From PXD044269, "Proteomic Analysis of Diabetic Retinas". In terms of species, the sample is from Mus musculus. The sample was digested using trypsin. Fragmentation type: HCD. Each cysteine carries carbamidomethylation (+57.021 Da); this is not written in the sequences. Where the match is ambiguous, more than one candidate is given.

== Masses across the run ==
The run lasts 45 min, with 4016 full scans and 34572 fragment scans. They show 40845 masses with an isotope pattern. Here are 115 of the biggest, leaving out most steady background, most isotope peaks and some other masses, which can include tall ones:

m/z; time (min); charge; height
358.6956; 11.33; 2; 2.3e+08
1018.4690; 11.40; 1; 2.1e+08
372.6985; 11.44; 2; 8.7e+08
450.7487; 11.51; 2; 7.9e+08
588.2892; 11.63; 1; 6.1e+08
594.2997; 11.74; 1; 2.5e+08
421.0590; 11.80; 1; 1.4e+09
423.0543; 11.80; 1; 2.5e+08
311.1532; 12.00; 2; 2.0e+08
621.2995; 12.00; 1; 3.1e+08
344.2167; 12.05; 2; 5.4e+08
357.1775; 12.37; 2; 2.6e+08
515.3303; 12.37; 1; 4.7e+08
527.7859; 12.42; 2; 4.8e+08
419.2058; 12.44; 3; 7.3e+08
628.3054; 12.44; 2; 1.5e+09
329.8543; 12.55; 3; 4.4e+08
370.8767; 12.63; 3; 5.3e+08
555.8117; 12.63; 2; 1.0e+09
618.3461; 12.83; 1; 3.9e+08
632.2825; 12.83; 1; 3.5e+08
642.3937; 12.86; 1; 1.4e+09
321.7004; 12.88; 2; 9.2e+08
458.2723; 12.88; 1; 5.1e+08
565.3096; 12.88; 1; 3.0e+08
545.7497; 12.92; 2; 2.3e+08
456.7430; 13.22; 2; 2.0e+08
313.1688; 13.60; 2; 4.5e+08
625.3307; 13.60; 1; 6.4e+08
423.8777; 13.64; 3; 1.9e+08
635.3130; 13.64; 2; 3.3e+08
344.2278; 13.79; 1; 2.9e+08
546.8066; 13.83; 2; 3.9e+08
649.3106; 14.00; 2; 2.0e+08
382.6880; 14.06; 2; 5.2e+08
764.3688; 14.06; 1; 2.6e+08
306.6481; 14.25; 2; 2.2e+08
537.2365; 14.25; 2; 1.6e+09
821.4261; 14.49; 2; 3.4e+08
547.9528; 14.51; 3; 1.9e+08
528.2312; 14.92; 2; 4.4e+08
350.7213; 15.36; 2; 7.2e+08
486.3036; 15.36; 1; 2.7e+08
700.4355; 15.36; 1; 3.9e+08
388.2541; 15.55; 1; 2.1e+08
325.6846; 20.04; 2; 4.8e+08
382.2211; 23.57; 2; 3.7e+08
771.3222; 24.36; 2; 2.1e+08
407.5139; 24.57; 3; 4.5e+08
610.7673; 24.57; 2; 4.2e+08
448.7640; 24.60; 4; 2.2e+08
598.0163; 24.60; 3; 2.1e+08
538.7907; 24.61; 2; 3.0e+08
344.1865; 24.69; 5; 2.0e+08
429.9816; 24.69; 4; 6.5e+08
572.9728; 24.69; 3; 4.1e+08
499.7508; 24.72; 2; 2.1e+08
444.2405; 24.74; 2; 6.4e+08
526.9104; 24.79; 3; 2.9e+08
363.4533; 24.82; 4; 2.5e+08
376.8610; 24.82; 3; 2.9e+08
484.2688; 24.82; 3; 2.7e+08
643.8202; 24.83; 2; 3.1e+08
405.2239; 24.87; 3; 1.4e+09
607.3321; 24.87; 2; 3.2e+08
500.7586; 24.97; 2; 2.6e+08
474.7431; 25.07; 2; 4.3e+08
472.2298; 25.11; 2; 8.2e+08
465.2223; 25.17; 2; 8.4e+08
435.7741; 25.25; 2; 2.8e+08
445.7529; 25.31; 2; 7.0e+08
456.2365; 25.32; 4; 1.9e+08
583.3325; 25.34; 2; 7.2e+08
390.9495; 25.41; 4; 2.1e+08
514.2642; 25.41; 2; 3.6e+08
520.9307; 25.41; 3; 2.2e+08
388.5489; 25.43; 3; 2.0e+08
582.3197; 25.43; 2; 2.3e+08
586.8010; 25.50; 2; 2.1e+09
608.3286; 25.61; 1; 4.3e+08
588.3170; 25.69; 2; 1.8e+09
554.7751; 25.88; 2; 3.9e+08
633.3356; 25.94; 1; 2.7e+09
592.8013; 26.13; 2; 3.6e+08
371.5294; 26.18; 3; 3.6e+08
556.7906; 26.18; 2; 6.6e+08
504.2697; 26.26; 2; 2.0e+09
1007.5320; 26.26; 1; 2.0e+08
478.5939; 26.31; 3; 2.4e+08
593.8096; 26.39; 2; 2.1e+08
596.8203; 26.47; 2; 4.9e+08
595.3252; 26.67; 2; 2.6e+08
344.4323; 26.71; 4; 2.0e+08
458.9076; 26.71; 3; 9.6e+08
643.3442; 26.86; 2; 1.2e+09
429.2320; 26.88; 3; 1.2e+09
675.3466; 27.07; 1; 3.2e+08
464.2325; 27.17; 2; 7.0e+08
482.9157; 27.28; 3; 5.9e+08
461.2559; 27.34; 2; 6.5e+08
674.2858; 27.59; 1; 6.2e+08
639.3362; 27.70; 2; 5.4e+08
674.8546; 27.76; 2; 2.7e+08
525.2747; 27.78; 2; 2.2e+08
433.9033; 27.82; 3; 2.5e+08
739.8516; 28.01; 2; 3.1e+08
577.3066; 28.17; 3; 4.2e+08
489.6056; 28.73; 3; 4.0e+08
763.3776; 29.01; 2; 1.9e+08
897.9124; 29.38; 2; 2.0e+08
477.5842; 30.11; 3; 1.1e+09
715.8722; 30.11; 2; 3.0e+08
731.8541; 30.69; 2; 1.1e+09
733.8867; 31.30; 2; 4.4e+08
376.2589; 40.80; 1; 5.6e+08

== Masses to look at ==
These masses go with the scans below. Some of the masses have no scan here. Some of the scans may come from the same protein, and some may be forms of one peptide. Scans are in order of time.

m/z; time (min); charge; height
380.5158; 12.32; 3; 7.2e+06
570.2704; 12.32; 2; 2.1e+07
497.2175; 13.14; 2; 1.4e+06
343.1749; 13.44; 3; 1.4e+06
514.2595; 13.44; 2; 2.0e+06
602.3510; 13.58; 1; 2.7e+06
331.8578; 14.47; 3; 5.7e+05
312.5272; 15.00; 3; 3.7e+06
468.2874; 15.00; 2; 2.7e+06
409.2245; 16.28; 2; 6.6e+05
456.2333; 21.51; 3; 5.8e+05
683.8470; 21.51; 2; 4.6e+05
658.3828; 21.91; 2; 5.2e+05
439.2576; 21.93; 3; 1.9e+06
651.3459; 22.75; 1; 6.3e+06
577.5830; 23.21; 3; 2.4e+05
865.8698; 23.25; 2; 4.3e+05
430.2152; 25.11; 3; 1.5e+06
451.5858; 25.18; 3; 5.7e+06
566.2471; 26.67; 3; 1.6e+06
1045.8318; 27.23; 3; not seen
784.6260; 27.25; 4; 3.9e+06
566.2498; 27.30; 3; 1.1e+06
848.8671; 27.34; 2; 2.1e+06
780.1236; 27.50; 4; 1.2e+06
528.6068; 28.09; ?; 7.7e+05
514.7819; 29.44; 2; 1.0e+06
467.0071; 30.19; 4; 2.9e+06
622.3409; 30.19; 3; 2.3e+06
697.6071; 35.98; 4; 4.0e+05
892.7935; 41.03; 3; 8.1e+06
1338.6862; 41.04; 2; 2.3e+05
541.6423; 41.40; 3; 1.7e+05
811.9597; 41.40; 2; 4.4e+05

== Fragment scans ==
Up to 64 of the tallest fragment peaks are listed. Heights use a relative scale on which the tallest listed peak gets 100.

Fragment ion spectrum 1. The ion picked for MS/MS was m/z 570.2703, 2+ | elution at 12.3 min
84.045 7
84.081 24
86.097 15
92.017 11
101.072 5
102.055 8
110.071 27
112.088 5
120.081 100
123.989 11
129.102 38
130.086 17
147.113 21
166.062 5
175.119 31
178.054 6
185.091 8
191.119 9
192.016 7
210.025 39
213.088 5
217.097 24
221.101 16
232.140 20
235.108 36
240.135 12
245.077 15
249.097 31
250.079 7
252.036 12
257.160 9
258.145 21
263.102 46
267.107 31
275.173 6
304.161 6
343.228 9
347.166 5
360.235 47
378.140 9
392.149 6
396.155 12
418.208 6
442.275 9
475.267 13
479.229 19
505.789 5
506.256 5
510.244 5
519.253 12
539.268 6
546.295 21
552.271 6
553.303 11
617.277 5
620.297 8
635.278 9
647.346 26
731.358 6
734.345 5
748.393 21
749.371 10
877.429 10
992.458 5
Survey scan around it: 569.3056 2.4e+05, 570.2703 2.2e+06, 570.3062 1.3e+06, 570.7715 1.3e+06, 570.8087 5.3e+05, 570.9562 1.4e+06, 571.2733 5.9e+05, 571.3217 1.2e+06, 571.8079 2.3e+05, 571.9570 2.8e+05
Putative peptide: FDETTADGRK
Estimated probability: 0.99
Source protein: Fatty acid-binding protein 5 (Fabp5, Q05816)
Interpreted peaks:
84.045: Imm-E-H2O
84.081: Imm-K-NH3
102.055: Imm-E
112.088: Imm-R-NH3
120.081: Imm-F
129.102: y1-H2O+
130.086: y1-NH3+
147.113: y1+
235.108: a2+
263.102: b2+
360.235: y3+
392.149: b3+
475.267: y4+
546.295: y5+
647.346: y6+
731.358: y7-NH3+
748.393: y7+
877.429: y8+
992.458: y9+

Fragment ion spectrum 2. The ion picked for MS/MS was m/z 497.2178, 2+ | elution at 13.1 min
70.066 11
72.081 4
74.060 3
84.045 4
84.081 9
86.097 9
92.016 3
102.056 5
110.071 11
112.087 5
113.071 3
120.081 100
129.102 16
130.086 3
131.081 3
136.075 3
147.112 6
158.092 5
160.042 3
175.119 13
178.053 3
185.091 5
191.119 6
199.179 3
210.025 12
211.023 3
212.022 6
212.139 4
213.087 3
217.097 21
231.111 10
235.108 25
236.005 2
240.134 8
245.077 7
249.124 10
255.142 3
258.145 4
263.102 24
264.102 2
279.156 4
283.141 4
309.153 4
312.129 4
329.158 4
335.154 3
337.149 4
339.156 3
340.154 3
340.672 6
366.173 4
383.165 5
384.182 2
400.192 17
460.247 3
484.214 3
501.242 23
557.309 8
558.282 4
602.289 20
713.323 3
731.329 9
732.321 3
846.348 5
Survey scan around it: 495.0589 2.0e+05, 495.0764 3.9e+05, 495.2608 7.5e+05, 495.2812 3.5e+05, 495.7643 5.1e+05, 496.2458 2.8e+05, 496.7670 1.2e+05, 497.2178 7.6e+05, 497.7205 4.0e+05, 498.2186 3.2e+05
Relative to scan 1, the neutral mass is about 146.11 Da lighter. The peaks in common include scan 1's b2+. Shifted by that mass: scan 1's y4+ to 329.158 (y3+ here), y5+ to 400.192 (y4+ here), y6+ to 501.242 (y5+ here), y7+ to 602.289 (y6+ here), y8+ to 731.329 (y7+ here).
Putative peptide: FDETTAD[Dehydrated]GR
Estimated probability: 0.85
Lower-ranked matches: other (0.15)
Source protein: Fatty acid-binding protein 5 (Fabp5, Q05816)
Interpreted peaks:
74.060: Imm-T
84.045: Imm-E-H2O
102.056: Imm-E
112.087: Imm-R-NH3
120.081: Imm-F
158.092: y1-NH3+
175.119: y1+
235.108: a2+
245.077: DE internal
263.102: b2+
312.129: y3-NH3+
329.158: y3+
366.173: y7++
383.165: y4-NH3+
400.192: y4+
484.214: y5-NH3+
501.242: y5+
602.289: y6+
713.323: y7-H2O+
731.329: y7+
846.348: y8+

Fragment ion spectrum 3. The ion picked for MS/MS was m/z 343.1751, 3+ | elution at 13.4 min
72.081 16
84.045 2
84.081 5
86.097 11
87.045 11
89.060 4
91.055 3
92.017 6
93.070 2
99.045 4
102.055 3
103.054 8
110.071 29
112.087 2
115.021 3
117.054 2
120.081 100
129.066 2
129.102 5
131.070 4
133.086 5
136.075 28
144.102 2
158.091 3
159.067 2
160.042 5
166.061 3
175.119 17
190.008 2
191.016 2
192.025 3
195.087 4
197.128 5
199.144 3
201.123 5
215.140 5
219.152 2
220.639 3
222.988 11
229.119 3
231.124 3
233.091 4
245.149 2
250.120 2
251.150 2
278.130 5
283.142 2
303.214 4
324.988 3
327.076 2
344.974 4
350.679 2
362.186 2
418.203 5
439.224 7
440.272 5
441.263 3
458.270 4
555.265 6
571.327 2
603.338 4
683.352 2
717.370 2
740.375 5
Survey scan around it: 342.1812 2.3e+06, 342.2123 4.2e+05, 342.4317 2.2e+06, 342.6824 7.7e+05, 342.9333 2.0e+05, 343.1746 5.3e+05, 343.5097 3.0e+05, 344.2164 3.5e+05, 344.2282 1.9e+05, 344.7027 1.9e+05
Putative peptide: FYNYHKR
Estimated probability: 0.99
Source protein: CB1 cannabinoid receptor-interacting protein 1 (Cnrip1, Q5M8N0)
Interpreted peaks:
84.081: Imm-K-NH3
110.071: Imm-H
112.087: Imm-R-NH3
120.081: Imm-F
136.075: Imm-Y
158.091: y1-NH3+
175.119: y1+
220.639: y3++
283.142: a2+
303.214: y2+
350.679: y5-NH3++
418.203: b6-H2O++
440.272: y3+
603.338: y4+
717.370: y5+

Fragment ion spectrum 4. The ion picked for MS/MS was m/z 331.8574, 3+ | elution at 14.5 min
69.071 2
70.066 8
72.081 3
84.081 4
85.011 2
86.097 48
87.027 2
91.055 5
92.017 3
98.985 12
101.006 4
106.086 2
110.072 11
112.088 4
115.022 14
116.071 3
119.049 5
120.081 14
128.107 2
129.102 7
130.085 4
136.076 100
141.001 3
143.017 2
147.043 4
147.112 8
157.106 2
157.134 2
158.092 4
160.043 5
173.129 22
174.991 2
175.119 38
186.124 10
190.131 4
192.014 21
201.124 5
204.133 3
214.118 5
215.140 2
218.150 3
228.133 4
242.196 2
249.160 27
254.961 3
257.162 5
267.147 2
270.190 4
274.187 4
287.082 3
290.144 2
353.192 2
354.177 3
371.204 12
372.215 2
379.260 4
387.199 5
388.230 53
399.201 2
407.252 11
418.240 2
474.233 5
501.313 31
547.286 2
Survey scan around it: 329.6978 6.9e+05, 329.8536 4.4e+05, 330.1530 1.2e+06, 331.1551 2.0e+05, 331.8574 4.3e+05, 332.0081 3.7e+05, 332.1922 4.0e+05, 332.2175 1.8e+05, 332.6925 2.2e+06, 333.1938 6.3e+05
Putative peptide: RLHISPDR
Estimated probability: 0.98
Source protein: Macrophage migration inhibitory factor (Mif, P34884)
Interpreted peaks:
70.066: Imm-P
86.097: Imm-L/I
110.072: Imm-H
112.088: Imm-R-NH3
158.092: y1-NH3+
175.119: y1+
204.133: b3++
242.196: a2+
270.190: b2+
290.144: y2+
354.177: y6-NH3++
379.260: a3+
387.199: y3+
407.252: b3+
474.233: y4+

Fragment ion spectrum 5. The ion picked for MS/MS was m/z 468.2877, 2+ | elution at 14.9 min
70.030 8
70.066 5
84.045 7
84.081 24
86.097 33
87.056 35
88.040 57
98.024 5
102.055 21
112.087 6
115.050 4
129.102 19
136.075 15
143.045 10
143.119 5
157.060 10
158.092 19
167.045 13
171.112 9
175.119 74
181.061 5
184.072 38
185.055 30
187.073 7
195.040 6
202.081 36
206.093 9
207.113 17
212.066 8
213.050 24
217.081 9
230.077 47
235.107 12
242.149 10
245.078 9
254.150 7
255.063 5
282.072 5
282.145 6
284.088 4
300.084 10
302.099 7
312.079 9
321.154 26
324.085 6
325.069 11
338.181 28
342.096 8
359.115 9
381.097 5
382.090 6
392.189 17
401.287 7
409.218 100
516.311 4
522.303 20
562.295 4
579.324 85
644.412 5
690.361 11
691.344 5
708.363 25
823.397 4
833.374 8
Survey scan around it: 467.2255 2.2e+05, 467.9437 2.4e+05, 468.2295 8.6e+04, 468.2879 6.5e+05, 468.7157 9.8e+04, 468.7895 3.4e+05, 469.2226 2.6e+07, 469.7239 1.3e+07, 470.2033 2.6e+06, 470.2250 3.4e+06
Putative peptide: KYKDIIR
Estimated probability: 0.90
Source protein: Astrocytic phosphoprotein PEA-15 (Pea15, Q62048)
Interpreted peaks:
84.081: Imm-K-NH3
86.097: Imm-L/I
88.040: Imm-D
112.087: Imm-R-NH3
136.075: Imm-Y
158.092: y1-NH3+
175.119: y1+
401.287: y3+
516.311: y4+
644.412: y5+
Likely interfering peptide: NDEGIAYR (2+), giving b2+ 230.077, y2+ 338.181, y3+ 409.218, y4+ 522.303, y5+ 579.324, y6+ 708.363, y7+ 823.397

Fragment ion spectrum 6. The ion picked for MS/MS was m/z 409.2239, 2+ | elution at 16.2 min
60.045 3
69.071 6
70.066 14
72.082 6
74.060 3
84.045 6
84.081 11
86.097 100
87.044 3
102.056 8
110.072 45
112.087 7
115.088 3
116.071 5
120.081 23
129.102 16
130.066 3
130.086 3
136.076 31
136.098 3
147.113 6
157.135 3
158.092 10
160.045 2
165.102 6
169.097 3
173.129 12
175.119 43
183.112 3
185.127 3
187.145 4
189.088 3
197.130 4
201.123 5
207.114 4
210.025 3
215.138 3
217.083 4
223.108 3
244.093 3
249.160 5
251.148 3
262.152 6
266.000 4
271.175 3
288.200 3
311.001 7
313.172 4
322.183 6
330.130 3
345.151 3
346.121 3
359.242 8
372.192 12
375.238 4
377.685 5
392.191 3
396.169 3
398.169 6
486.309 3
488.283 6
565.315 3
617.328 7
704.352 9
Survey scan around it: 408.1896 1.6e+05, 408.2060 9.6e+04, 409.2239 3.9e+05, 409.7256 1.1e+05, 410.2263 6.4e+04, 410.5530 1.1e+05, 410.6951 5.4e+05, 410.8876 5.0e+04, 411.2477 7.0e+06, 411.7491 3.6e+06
Putative peptide: ISEEALR
Estimated probability: 0.35
Lower-ranked matches: LSEEAIR (0.35); SLEEALR (0.30)
Source protein: Thialysine N-epsilon-acetyltransferase (Sat2, Q6P8J2) (or a close relative), if the peptide is right
Interpreted peaks, taking the likeliest candidate:
60.045: Imm-S
84.045: Imm-E-H2O
86.097: Imm-L/I
102.056: Imm-E
112.087: Imm-R-NH3
158.092: y1-NH3+
173.129: a2+
175.119: y1+
183.112: b2-H2O+
201.123: b2+
271.175: y2-NH3+
288.200: y2+
330.130: EEA internal
346.121: SEE internal
359.242: y3+
488.283: y4+
617.328: y5+
704.352: y6+

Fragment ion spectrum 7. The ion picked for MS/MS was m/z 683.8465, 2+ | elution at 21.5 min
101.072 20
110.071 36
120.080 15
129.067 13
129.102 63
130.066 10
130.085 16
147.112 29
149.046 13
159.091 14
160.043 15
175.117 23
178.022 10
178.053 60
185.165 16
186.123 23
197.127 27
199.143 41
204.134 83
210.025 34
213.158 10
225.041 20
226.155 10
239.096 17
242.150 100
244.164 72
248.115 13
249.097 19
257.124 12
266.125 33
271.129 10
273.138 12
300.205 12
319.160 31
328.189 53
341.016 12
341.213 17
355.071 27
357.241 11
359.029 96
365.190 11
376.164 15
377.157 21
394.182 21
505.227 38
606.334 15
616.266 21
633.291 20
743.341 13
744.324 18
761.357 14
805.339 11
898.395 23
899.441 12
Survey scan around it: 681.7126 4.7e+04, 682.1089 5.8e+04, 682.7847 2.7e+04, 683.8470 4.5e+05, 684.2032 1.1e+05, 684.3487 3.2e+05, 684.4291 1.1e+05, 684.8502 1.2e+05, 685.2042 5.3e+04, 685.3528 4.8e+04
Putative peptide: GALVQHQQWDGK
Estimated probability: 0.99
Source protein: Fatty acid-binding protein 5 (Fabp5, Q05816)
Interpreted peaks:
101.072: a2+
110.071: Imm-H
129.067: b2+
129.102: y1-H2O+
130.085: y1-NH3+
147.112: y1+
159.091: Imm-W
186.123: y2-H2O+
204.134: y2+
242.150: b3+
319.160: y3+
341.213: b4+
365.190: VQH internal
394.182: QHQ internal
505.227: y8-NH3++
606.334: b6+
616.266: y5-NH3+
633.291: y5+
743.341: y6-H2O+
744.324: y6-NH3+
761.357: y6+

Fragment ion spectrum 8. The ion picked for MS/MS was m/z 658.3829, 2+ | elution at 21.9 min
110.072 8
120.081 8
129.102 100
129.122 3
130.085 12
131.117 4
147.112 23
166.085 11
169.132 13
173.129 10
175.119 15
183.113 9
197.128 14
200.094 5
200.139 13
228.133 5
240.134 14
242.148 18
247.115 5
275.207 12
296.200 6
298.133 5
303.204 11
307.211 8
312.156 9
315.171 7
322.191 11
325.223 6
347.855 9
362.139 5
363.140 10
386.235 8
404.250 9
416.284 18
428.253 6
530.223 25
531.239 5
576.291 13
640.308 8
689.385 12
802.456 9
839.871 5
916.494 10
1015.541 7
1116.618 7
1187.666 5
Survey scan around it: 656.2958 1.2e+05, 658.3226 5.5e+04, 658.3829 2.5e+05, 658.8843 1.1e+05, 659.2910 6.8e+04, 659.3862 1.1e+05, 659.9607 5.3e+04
Putative peptide: KATVNLLGDEKK
Estimated probability: 0.99
Source protein: Receptor expression-enhancing protein (Reep5, G3X8R0)
Interpreted peaks:
129.102: y1-H2O+
130.085: y1-NH3+
147.112: y1+
183.113: b2-NH3+
200.139: b2+
275.207: y2+
386.235: y3-H2O+
404.250: y3+
576.291: y5+
689.385: y6+
802.456: y7+
916.494: y8+
1116.618: y10+
1187.666: y11+

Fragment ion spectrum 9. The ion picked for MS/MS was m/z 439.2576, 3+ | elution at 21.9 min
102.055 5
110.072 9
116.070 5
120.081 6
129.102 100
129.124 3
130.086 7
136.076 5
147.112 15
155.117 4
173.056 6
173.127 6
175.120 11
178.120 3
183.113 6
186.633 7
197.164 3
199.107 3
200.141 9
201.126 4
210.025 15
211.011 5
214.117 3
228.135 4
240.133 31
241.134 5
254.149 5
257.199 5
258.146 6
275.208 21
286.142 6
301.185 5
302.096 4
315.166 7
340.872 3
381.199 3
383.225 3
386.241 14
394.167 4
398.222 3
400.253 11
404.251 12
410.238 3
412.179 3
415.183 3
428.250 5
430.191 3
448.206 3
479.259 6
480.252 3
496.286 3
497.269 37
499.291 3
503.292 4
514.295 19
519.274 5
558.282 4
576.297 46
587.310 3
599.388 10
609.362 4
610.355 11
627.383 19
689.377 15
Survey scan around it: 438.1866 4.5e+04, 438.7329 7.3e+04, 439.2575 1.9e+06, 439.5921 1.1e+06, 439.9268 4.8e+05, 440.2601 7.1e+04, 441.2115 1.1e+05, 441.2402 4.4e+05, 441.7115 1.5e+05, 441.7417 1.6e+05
Same neutral mass as scan 8, at another charge and at about the same time. Shared peaks include scan 8's b2+, y1+, y2+, y3+, y5+ and y6+.
Putative peptide: KATVNLLGDEKK
Estimated probability: 0.99
Source protein: Receptor expression-enhancing protein (Reep5, G3X8R0)
Interpreted peaks:
102.055: Imm-E
129.102: y1-H2O+
130.086: y1-NH3+
147.112: y1+
173.056: GD internal
183.113: b2-NH3+
200.141: b2+
214.117: VN internal
228.135: NL internal
240.133: EK-H2O internal
257.199: y2-H2O+
258.146: EK internal
275.208: y2+
301.185: b3+
302.096: GDE internal
315.166: TVN internal
383.225: b4-NH3+
386.241: y3-H2O+
400.253: b4+
404.251: y3+
415.183: LGDE internal
428.250: TVNL internal
430.191: GDEK internal
496.286: b5-H2O+
497.269: b5-NH3+
499.291: y9-H2O++
514.295: b5+
519.274: y4+
558.282: y5-H2O+
576.297: y5+
599.388: a6+
609.362: b6-H2O+
610.355: b6-NH3+
627.383: b6+
689.377: y6+

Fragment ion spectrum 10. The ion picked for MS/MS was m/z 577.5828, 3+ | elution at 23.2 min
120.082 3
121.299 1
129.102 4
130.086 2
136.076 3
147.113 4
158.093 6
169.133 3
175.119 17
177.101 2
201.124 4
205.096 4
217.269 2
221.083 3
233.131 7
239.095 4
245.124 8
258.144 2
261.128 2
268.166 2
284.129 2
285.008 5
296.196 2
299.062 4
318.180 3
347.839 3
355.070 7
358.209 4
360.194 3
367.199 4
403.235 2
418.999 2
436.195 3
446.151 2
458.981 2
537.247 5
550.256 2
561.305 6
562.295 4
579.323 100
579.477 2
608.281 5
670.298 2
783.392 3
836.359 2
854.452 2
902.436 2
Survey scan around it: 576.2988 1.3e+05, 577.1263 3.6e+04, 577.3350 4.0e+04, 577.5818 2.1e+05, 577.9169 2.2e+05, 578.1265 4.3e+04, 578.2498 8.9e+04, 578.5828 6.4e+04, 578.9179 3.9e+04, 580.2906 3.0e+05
Putative peptide: M[Oxidation]IVECVM[Oxidation]NNATCTR
Estimated probability: 0.99
Source protein: Fatty acid-binding protein 5 (Fabp5, Q05816)
Interpreted peaks:
158.093: y1-NH3+
175.119: y1+
233.131: a2+
261.128: b2+
296.196: b3-CH4SO+
360.194: b3+
436.195: y3+
537.247: y4+
608.281: y5+
836.359: y7+

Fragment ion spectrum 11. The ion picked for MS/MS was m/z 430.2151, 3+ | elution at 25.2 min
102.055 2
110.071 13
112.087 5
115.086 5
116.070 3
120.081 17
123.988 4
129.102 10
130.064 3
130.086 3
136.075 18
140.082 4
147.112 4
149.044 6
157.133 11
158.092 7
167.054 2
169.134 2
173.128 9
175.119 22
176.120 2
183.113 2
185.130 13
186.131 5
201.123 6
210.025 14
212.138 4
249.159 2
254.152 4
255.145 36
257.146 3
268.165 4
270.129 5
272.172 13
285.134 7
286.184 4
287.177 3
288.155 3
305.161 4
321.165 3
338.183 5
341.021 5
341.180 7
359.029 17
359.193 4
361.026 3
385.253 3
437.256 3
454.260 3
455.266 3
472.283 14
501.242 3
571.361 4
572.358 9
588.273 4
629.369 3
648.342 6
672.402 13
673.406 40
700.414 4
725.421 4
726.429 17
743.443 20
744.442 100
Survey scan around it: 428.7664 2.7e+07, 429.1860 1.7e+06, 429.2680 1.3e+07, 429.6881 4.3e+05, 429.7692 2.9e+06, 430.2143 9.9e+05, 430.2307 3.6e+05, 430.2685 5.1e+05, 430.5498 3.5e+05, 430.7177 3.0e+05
Putative peptide: LERFEFYER
Estimated probability: 0.55
Lower-ranked matches: FHTITTSYYR (0.15); other (0.30)
Different peptides fit this precursor.
Source protein: Fucose mutarotase (Fuom, Q8R2K1), if the peptide is right
Interpreted peaks, taking the likeliest candidate:
102.055: Imm-E
112.087: Imm-R-NH3
120.081: Imm-F
136.075: Imm-Y
158.092: y1-NH3+
175.119: y1+
176.120: y1+ 13C
338.183: b5++
588.273: y8++

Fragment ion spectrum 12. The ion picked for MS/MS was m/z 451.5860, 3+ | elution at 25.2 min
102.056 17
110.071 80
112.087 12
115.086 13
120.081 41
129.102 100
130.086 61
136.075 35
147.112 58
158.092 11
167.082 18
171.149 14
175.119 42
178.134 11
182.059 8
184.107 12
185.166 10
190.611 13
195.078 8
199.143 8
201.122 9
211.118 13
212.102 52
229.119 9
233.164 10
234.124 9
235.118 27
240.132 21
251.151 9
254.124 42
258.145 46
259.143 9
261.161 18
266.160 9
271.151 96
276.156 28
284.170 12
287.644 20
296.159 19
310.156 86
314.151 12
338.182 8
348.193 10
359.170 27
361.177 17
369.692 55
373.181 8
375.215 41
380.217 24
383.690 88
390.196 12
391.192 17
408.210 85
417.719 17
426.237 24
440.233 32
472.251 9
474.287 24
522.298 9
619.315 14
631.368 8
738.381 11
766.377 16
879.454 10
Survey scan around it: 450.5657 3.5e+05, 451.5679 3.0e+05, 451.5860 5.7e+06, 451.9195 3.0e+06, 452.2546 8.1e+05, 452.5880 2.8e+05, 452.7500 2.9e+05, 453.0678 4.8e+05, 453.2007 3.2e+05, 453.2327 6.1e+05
Putative peptide: NRHPNFLVVEK
Estimated probability: 0.99
Source protein: V-type proton ATPase subunit F (Atp6v1f, Q9D1K2)
Interpreted peaks:
102.056: Imm-E
110.071: Imm-H
112.087: Imm-R-NH3
120.081: Imm-F
129.102: y1-H2O+
130.086: y1-NH3+
147.112: y1+
171.149: VV-CO internal
184.107: PN-CO internal
199.143: VV internal
201.122: VE-CO internal
212.102: PN internal
229.119: VE internal
233.164: FL-CO internal
235.118: HP internal
254.124: b2-NH3+
258.145: y2-H2O+
261.161: FL internal
271.151: b2+
276.156: y2+
310.156: b5++
359.170: PNF internal
380.217: a3+
383.690: b6++
390.196: b3-H2O+
408.210: b3+
440.233: b7++
474.287: y4+
738.381: a6+
766.377: b6+
879.454: b7+

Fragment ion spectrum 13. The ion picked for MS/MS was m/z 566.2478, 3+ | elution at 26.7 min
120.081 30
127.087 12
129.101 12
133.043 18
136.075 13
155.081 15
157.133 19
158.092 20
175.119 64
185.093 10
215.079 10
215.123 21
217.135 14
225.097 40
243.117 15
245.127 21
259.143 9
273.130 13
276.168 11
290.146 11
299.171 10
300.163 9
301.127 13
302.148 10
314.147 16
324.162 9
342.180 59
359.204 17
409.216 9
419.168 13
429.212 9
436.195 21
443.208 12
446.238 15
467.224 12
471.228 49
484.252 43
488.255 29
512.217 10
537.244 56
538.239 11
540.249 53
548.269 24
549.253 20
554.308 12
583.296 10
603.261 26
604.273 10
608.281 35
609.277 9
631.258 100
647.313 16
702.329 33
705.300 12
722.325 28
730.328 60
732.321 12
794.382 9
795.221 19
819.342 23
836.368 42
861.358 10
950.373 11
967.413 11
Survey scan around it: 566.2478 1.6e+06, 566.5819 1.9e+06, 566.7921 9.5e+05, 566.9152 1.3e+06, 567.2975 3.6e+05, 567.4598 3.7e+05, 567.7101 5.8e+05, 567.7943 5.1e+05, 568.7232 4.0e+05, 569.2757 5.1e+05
Putative peptide: M[Oxidation]IVE[Dehydrated]CVMNNATCTR
Estimated probability: 0.30
Lower-ranked matches: other (0.70)
Source protein: Fatty acid-binding protein 5 (Fabp5, Q05816), if the peptide is right
Interpreted peaks:
133.043: Imm-C(cam)
158.092: y1-NH3+
175.119: y1+
243.117: b2-H2O+
259.143: y2-NH3+
276.168: y2+
419.168: y3-NH3+
436.195: y3+
471.228: b4+
537.244: y4+
603.261: a5+
608.281: y5+
631.258: b5+
702.329: a6+
705.300: y6-NH3+
722.325: y6+
730.328: b6+
819.342: y7-NH3+
836.368: y7+
861.358: b7+
950.373: y8-NH3+
967.413: y8+

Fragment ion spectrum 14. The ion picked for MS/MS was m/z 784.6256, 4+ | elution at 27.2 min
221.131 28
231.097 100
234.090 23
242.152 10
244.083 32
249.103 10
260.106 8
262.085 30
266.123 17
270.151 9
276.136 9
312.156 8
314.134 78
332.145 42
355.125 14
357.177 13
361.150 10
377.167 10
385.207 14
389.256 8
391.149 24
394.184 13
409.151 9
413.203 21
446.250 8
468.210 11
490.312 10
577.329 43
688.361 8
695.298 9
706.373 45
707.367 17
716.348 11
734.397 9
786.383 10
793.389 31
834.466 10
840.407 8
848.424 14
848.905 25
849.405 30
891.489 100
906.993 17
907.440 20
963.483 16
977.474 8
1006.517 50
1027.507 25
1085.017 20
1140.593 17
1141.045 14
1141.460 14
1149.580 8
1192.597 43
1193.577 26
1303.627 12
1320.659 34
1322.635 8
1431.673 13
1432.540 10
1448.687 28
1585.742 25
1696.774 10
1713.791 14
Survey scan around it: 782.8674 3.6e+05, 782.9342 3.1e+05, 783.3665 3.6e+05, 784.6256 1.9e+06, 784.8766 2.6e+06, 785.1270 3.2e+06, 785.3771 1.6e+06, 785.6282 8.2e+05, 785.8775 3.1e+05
Putative peptide: TETVCTFQDGALVQHQQWDGKESTITR
Estimated probability: 0.99
Source protein: Fatty acid-binding protein 5 (Fabp5, Q05816)
Interpreted peaks:
231.097: b2+
234.090: CT-CO internal
260.106: VC internal
262.085: CT internal
266.123: QH internal
276.136: FQ internal
314.134: b3-H2O+
332.145: b3+
357.177: DGAL internal
389.256: y3+
394.184: QHQ internal
409.151: CTF internal
413.203: b4-H2O+
446.250: y8++
577.329: y5+
688.361: y6-H2O+
706.373: y6+
716.348: y12-NH3++
793.389: y13++
834.466: y7+
848.905: y14-NH3++
849.405: y14-NH3++ 13C
891.489: y8+
963.483: y16++
1006.517: y9+
1192.597: y10+
1303.627: y11-NH3+
1320.659: y11+
1431.673: y12-NH3+

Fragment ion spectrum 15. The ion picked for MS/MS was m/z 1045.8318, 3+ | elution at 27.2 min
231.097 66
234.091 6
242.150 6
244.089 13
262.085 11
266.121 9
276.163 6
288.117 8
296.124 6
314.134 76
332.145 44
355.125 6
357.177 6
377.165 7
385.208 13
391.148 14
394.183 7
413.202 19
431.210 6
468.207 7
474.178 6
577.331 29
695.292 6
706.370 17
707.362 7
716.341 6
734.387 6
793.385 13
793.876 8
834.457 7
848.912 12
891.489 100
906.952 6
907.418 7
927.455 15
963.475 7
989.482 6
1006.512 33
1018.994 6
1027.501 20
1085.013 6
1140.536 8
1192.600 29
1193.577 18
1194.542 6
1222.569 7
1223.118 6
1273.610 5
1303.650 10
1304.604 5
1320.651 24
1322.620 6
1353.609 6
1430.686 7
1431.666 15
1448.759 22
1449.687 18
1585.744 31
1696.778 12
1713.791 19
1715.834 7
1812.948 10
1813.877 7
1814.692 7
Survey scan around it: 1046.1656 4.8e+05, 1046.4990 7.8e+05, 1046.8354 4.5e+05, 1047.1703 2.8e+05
The same neutral mass as scan 14, at another charge and at about the same time. The peaks in common include that scan's y5+, y6+, y7+, y8+, y9+, y10+, y11+ and y13++.
Putative peptide: TETVCTFQDGALVQHQQWDGKESTITR
Estimated probability: 0.99
Source protein: Fatty acid-binding protein 5 (Fabp5, Q05816)
Interpreted peaks:
231.097: b2+
234.091: CT-CO internal
242.150: GAL internal
262.085: CT internal
276.163: y2+
314.134: b3-H2O+
332.145: b3+
357.177: DGAL internal
394.183: QHQ internal
413.202: b4-H2O+
431.210: b4+
577.331: y5+
706.370: y6+
716.341: y12-NH3++
793.385: y13++
834.457: y7+
848.912: y14-NH3++
891.489: y8+
906.952: y15++
989.482: y9-NH3+
1006.512: y9+
1018.994: y18-NH3++
1140.536: y20-NH3++
1192.600: y10+
1320.651: y11+
1431.666: y12-NH3+
1585.744: y13+
1696.778: y14-NH3+

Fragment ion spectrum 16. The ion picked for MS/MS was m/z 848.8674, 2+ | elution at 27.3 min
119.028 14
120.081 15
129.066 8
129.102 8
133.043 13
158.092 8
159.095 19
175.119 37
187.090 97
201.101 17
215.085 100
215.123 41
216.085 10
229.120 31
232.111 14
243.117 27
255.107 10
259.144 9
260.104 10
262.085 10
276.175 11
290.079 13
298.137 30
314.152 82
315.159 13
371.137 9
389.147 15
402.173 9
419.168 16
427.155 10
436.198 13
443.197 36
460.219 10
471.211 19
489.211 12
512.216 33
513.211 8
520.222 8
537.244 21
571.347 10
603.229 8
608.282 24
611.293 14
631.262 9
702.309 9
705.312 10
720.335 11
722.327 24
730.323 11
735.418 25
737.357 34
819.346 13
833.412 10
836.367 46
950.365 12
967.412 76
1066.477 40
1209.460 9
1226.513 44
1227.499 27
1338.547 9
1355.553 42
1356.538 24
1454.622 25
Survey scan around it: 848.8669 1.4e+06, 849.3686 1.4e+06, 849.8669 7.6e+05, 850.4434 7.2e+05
Putative peptide: no peptide assigned

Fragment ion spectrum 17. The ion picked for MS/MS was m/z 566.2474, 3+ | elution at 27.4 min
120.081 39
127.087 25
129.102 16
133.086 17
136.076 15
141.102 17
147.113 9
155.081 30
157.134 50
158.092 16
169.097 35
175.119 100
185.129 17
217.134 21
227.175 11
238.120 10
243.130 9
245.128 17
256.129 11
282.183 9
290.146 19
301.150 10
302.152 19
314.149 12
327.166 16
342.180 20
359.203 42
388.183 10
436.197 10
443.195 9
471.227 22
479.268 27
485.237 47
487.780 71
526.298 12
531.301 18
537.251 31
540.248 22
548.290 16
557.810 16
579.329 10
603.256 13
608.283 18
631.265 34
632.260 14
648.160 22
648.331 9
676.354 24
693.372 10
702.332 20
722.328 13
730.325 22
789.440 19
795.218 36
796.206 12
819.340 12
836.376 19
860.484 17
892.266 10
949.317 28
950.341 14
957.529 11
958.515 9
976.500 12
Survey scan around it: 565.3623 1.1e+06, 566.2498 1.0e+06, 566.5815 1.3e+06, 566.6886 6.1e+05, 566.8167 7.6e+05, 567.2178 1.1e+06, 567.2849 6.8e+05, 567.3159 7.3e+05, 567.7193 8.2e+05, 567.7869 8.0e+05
Relative to scan 10, this peptide measures about 34.01 Da lighter. Recurring here: scan 10's y1+, y3+, y4+, y5+ and y7+.
Putative peptide: M[Oxidation]IVE[Dehydrated]CVMNNATCTR
Estimated probability: 0.70
Lower-ranked matches: MIVE[Dehydrated]CVM[Oxidation]NNATCTR (0.05); other (0.25)
Too few site-determining ions to place the modification firmly.
Source protein: Fatty acid-binding protein 5 (Fabp5, Q05816), if the peptide is right
Interpreted peaks, taking the likeliest candidate:
158.092: y1-NH3+
175.119: y1+
342.180: b3-H2O+
436.197: y3+
471.227: b4+
537.251: y4+
608.283: y5+
631.265: b5+
702.332: a6+
722.328: y6+
730.325: b6+
819.340: y7-NH3+
836.376: y7+

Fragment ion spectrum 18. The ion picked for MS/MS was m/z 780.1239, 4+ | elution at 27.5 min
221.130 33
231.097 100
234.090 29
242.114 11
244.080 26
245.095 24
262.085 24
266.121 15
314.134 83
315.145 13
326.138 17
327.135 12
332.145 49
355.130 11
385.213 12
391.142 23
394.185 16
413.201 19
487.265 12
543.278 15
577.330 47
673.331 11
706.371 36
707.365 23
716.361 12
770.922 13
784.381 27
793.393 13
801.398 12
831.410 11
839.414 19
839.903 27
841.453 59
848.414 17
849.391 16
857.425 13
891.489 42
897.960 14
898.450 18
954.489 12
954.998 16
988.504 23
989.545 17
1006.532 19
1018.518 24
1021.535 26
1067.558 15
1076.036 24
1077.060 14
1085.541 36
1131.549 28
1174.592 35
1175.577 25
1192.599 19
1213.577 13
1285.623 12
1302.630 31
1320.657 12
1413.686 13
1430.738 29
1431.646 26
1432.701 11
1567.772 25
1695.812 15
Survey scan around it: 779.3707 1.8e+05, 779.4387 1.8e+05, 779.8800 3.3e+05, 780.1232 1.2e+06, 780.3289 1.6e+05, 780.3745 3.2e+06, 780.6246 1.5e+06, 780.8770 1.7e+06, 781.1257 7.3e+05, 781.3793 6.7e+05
Putative peptide: unknown

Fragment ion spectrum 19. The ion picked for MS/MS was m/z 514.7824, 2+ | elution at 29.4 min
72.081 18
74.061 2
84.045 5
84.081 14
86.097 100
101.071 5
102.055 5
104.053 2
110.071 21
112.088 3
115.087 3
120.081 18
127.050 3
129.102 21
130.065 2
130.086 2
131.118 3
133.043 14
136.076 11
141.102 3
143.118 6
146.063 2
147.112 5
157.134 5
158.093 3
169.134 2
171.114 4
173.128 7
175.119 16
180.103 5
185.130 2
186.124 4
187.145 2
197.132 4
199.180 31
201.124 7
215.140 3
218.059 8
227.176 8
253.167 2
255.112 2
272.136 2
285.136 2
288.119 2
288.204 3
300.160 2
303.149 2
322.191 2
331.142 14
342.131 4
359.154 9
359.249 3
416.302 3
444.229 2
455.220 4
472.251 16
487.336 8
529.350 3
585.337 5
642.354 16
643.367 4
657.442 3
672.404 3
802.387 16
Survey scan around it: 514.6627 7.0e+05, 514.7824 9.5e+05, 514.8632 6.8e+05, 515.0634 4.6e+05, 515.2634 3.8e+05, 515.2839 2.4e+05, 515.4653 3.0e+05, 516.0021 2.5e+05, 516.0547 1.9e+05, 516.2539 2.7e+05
Putative peptide: LLCGLLSD[Dehydrated]R
Estimated probability: 0.85
Lower-ranked matches: other (0.15)
Source protein: Macrophage migration inhibitory factor (Mif, P34884)
Interpreted peaks:
86.097: Imm-L/I
112.088: Imm-R-NH3
133.043: Imm-C(cam)
143.118: GL-CO internal
158.093: y1-NH3+
171.114: GL internal
173.128: LS-CO internal
175.119: y1+
199.180: a2+
201.124: LS internal
218.059: CG internal
227.176: b2+
255.112: y2-NH3+
272.136: y2+
331.142: LCG internal
444.229: b4+
455.220: y4-NH3+
472.251: y4+
585.337: y5+
642.354: y6+
802.387: y7+

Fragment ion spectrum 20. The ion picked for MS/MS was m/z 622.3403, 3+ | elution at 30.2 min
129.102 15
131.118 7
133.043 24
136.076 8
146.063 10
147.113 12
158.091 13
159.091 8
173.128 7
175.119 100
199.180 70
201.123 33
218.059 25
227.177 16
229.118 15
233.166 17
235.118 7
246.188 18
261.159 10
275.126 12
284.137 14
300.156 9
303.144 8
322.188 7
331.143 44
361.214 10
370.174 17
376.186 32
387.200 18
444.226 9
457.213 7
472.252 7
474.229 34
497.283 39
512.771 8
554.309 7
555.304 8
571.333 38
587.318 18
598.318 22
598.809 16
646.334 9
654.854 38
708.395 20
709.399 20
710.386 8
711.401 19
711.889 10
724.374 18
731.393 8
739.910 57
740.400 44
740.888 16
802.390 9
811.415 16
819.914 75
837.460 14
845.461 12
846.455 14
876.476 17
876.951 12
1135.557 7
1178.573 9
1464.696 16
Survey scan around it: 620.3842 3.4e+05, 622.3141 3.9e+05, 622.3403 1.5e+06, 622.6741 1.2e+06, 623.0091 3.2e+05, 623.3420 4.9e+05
Compared with scan 19, this peptide measures about 836.45 Da heavier. Recurring here: that scan's b2+, b4+ and y1+.
Putative peptide: LLCGLLSDRLHISPDR
Estimated probability: 0.99
Source protein: Macrophage migration inhibitory factor (Mif, P34884)
Interpreted peaks:
133.043: Imm-C(cam)
158.091: y1-NH3+
173.128: LS-CO internal
175.119: y1+
199.180: a2+
201.123: LS internal
218.059: CG internal
227.177: b2+
331.143: LCG internal
370.174: y3-NH3+
387.200: b3+
444.226: b4+
457.213: y4-NH3+
472.252: LSDR internal
474.229: y4+
497.283: y8++
571.333: b10++
587.318: y5+
598.318: y10++
646.334: y11-NH3++
654.854: y11++
711.401: y12++
724.374: y6+
731.393: b13-NH3++
739.910: b13++
811.415: y14-NH3++
819.914: y14++
837.460: y7+
876.476: y15++
1178.573: y10-NH3+

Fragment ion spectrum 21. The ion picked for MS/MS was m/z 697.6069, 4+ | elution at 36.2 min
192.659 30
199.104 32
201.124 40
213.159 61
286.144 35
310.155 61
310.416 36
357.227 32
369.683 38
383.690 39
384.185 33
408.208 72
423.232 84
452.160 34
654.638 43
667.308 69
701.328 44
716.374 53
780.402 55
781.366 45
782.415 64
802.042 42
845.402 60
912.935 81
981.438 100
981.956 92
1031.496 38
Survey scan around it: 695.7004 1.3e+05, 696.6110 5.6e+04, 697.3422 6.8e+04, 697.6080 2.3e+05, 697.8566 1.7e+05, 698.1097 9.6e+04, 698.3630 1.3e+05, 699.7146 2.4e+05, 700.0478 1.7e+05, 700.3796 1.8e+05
Compared with scan 12, this peptide measures about 1434.66 Da heavier. The peaks in common include that scan's b3+, b5++ and b6++.
Putative peptide: NRHPNFLVVEKDTTINEIEDTFR
Estimated probability: 0.90
Source protein: V-type proton ATPase subunit F (Atp6v1f, Q9D1K2)
Interpreted peaks:
310.155: b5++
383.690: b6++
408.208: b3+
423.232: y3+
667.308: y5+
716.374: b12-H2O++

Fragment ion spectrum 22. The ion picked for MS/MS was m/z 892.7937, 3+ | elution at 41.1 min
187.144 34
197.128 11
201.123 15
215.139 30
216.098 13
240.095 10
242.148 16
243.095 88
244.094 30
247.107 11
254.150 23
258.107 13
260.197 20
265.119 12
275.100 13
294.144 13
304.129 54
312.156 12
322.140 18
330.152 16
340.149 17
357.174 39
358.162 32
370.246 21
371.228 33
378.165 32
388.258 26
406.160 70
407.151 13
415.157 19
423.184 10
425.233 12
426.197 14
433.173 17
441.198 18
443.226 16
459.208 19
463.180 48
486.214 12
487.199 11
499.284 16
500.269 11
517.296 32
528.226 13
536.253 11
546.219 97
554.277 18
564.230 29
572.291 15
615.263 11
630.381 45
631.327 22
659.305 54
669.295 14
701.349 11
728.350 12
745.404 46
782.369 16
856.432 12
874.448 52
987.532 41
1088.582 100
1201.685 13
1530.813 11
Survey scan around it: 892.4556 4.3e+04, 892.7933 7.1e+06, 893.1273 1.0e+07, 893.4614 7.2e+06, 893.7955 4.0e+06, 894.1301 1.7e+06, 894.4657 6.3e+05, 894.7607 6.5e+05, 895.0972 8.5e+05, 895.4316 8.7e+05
Putative peptide: [Acetyl]-AEYGTLLQDLTNNITLEDLEQLK
Estimated probability: 0.99
Source protein: Astrocytic phosphoprotein PEA-15 (Pea15, Q62048)
Interpreted peaks:
187.144: TL-CO internal
197.128: TL-H2O internal
215.139: TL internal
216.098: TN internal
240.095: EQ-H2O internal
242.148: LQ internal
243.095: b2+
244.094: QD internal
258.107: EQ internal
260.197: y2+
304.129: YGT-H2O internal
322.140: YGT internal
340.149: LED-H2O internal
357.174: LQD internal
358.162: LED internal
370.246: y3-H2O+
371.228: y3-NH3+
378.165: a3+
388.258: y3+
406.160: b3+
443.226: LTNN internal
459.208: TLED internal
463.180: b4+
487.199: EDLE internal
499.284: y4-H2O+
500.269: y4-NH3+
517.296: y4+
546.219: b5-H2O+
564.230: b5+
630.381: y5+
659.305: b6-H2O+
745.404: y6+
856.432: y7-H2O+
874.448: y7+
987.532: y8+
1088.582: y9+
1530.813: y13+

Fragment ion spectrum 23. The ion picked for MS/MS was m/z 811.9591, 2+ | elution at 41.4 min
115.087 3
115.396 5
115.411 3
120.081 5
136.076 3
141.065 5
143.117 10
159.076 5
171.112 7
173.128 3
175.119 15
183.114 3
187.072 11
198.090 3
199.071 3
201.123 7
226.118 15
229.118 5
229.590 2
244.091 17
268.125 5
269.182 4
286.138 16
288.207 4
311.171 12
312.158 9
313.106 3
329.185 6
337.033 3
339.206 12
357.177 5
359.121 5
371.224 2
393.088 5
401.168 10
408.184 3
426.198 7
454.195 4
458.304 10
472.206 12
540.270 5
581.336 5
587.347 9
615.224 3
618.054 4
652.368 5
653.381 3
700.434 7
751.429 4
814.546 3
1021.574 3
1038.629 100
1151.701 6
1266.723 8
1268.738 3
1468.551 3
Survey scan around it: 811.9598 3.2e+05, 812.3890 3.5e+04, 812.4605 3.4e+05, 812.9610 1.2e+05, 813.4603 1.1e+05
Putative peptide: ADGLDIPQLLEAVLR
Estimated probability: 0.99
Source protein: Fucose mutarotase (Fuom, Q8R2K1)
Interpreted peaks:
143.117: GL-CO internal
159.076: a2+
171.112: GL internal
175.119: y1+
187.072: b2+
201.123: LD-CO internal
226.118: PQ internal
229.118: LD internal
244.091: b3+
286.138: DGL internal
288.207: y2+
357.177: b4+
401.168: DGLD internal
454.195: b5-H2O+
458.304: y4+
472.206: b5+
587.347: y5+
652.368: PQLLEA internal
700.434: y6+
1038.629: y9+
1151.701: y10+
1266.723: y11+

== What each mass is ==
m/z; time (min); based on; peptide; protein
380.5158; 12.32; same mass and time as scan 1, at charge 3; FDETTADGRK; Fabp5
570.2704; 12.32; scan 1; FDETTADGRK; Fabp5
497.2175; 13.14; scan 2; FDETTAD[Dehydrated]GR; Fabp5
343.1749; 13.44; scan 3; FYNYHKR; Cnrip1
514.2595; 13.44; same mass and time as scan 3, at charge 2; FYNYHKR; Cnrip1
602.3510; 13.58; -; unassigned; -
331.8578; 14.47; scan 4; RLHISPDR; Mif
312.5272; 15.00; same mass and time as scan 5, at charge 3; KYKDIIR; Pea15
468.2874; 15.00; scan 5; KYKDIIR; Pea15
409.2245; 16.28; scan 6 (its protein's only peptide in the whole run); ISEEALR (only a guess); Sat2 (or a close relative), if the peptide is right (rests on one peptide)
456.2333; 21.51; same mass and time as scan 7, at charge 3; GALVQHQQWDGK; Fabp5
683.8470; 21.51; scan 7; GALVQHQQWDGK; Fabp5
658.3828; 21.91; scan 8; KATVNLLGDEKK; Reep5
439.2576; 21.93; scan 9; KATVNLLGDEKK; Reep5
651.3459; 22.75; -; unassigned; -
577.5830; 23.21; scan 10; M[Oxidation]IVECVM[Oxidation]NNATCTR; Fabp5
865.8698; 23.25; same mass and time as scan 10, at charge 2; M[Oxidation]IVECVM[Oxidation]NNATCTR; Fabp5
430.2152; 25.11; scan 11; LERFEFYER (uncertain); Fuom, if the peptide is right
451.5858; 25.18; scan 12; NRHPNFLVVEK; Atp6v1f
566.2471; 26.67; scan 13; M[Oxidation]IVE[Dehydrated]CVMNNATCTR (only a guess); Fabp5, if the peptide is right
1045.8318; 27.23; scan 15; TETVCTFQDGALVQHQQWDGKESTITR; Fabp5
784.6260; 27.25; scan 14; TETVCTFQDGALVQHQQWDGKESTITR; Fabp5
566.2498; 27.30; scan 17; M[Oxidation]IVE[Dehydrated]CVMNNATCTR (uncertain); Fabp5, if the peptide is right
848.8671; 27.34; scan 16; unassigned; -
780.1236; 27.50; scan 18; unassigned; -
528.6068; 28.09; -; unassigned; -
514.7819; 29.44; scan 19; LLCGLLSD[Dehydrated]R; Mif
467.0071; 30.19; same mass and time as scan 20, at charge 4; LLCGLLSDRLHISPDR; Mif
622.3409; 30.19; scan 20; LLCGLLSDRLHISPDR; Mif
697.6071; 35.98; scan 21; NRHPNFLVVEKDTTINEIEDTFR; Atp6v1f
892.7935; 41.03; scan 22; [Acetyl]-AEYGTLLQDLTNNITLEDLEQLK; Pea15
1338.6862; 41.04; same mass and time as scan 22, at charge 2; [Acetyl]-AEYGTLLQDLTNNITLEDLEQLK; Pea15
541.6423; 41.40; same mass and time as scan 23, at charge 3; ADGLDIPQLLEAVLR; Fuom
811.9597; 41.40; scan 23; ADGLDIPQLLEAVLR; Fuom

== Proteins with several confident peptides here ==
- Scans 1, 2, 7, 10, 14 and 15: 5 peptides of Fatty acid-binding protein 5 (Fabp5, Q05816). These scans cover residues 73-109 and 116-129 of its 135 residues. Scans 13 and 17 may belong here too.
- Scans 4, 19 and 20: 3 peptides of Macrophage migration inhibitory factor (Mif, P34884). These scans cover residues 79-94 of its 115 residues.
- Scans 5 and 22: 2 peptides of Astrocytic phosphoprotein PEA-15 (Pea15, Q62048). These scans cover residues 2-24 and 107-113 of its 130 residues.
- Scans 12 and 21: 2 peptides of V-type proton ATPase subunit F (Atp6v1f, Q9D1K2). These scans cover residues 31-53 of its 119 residues.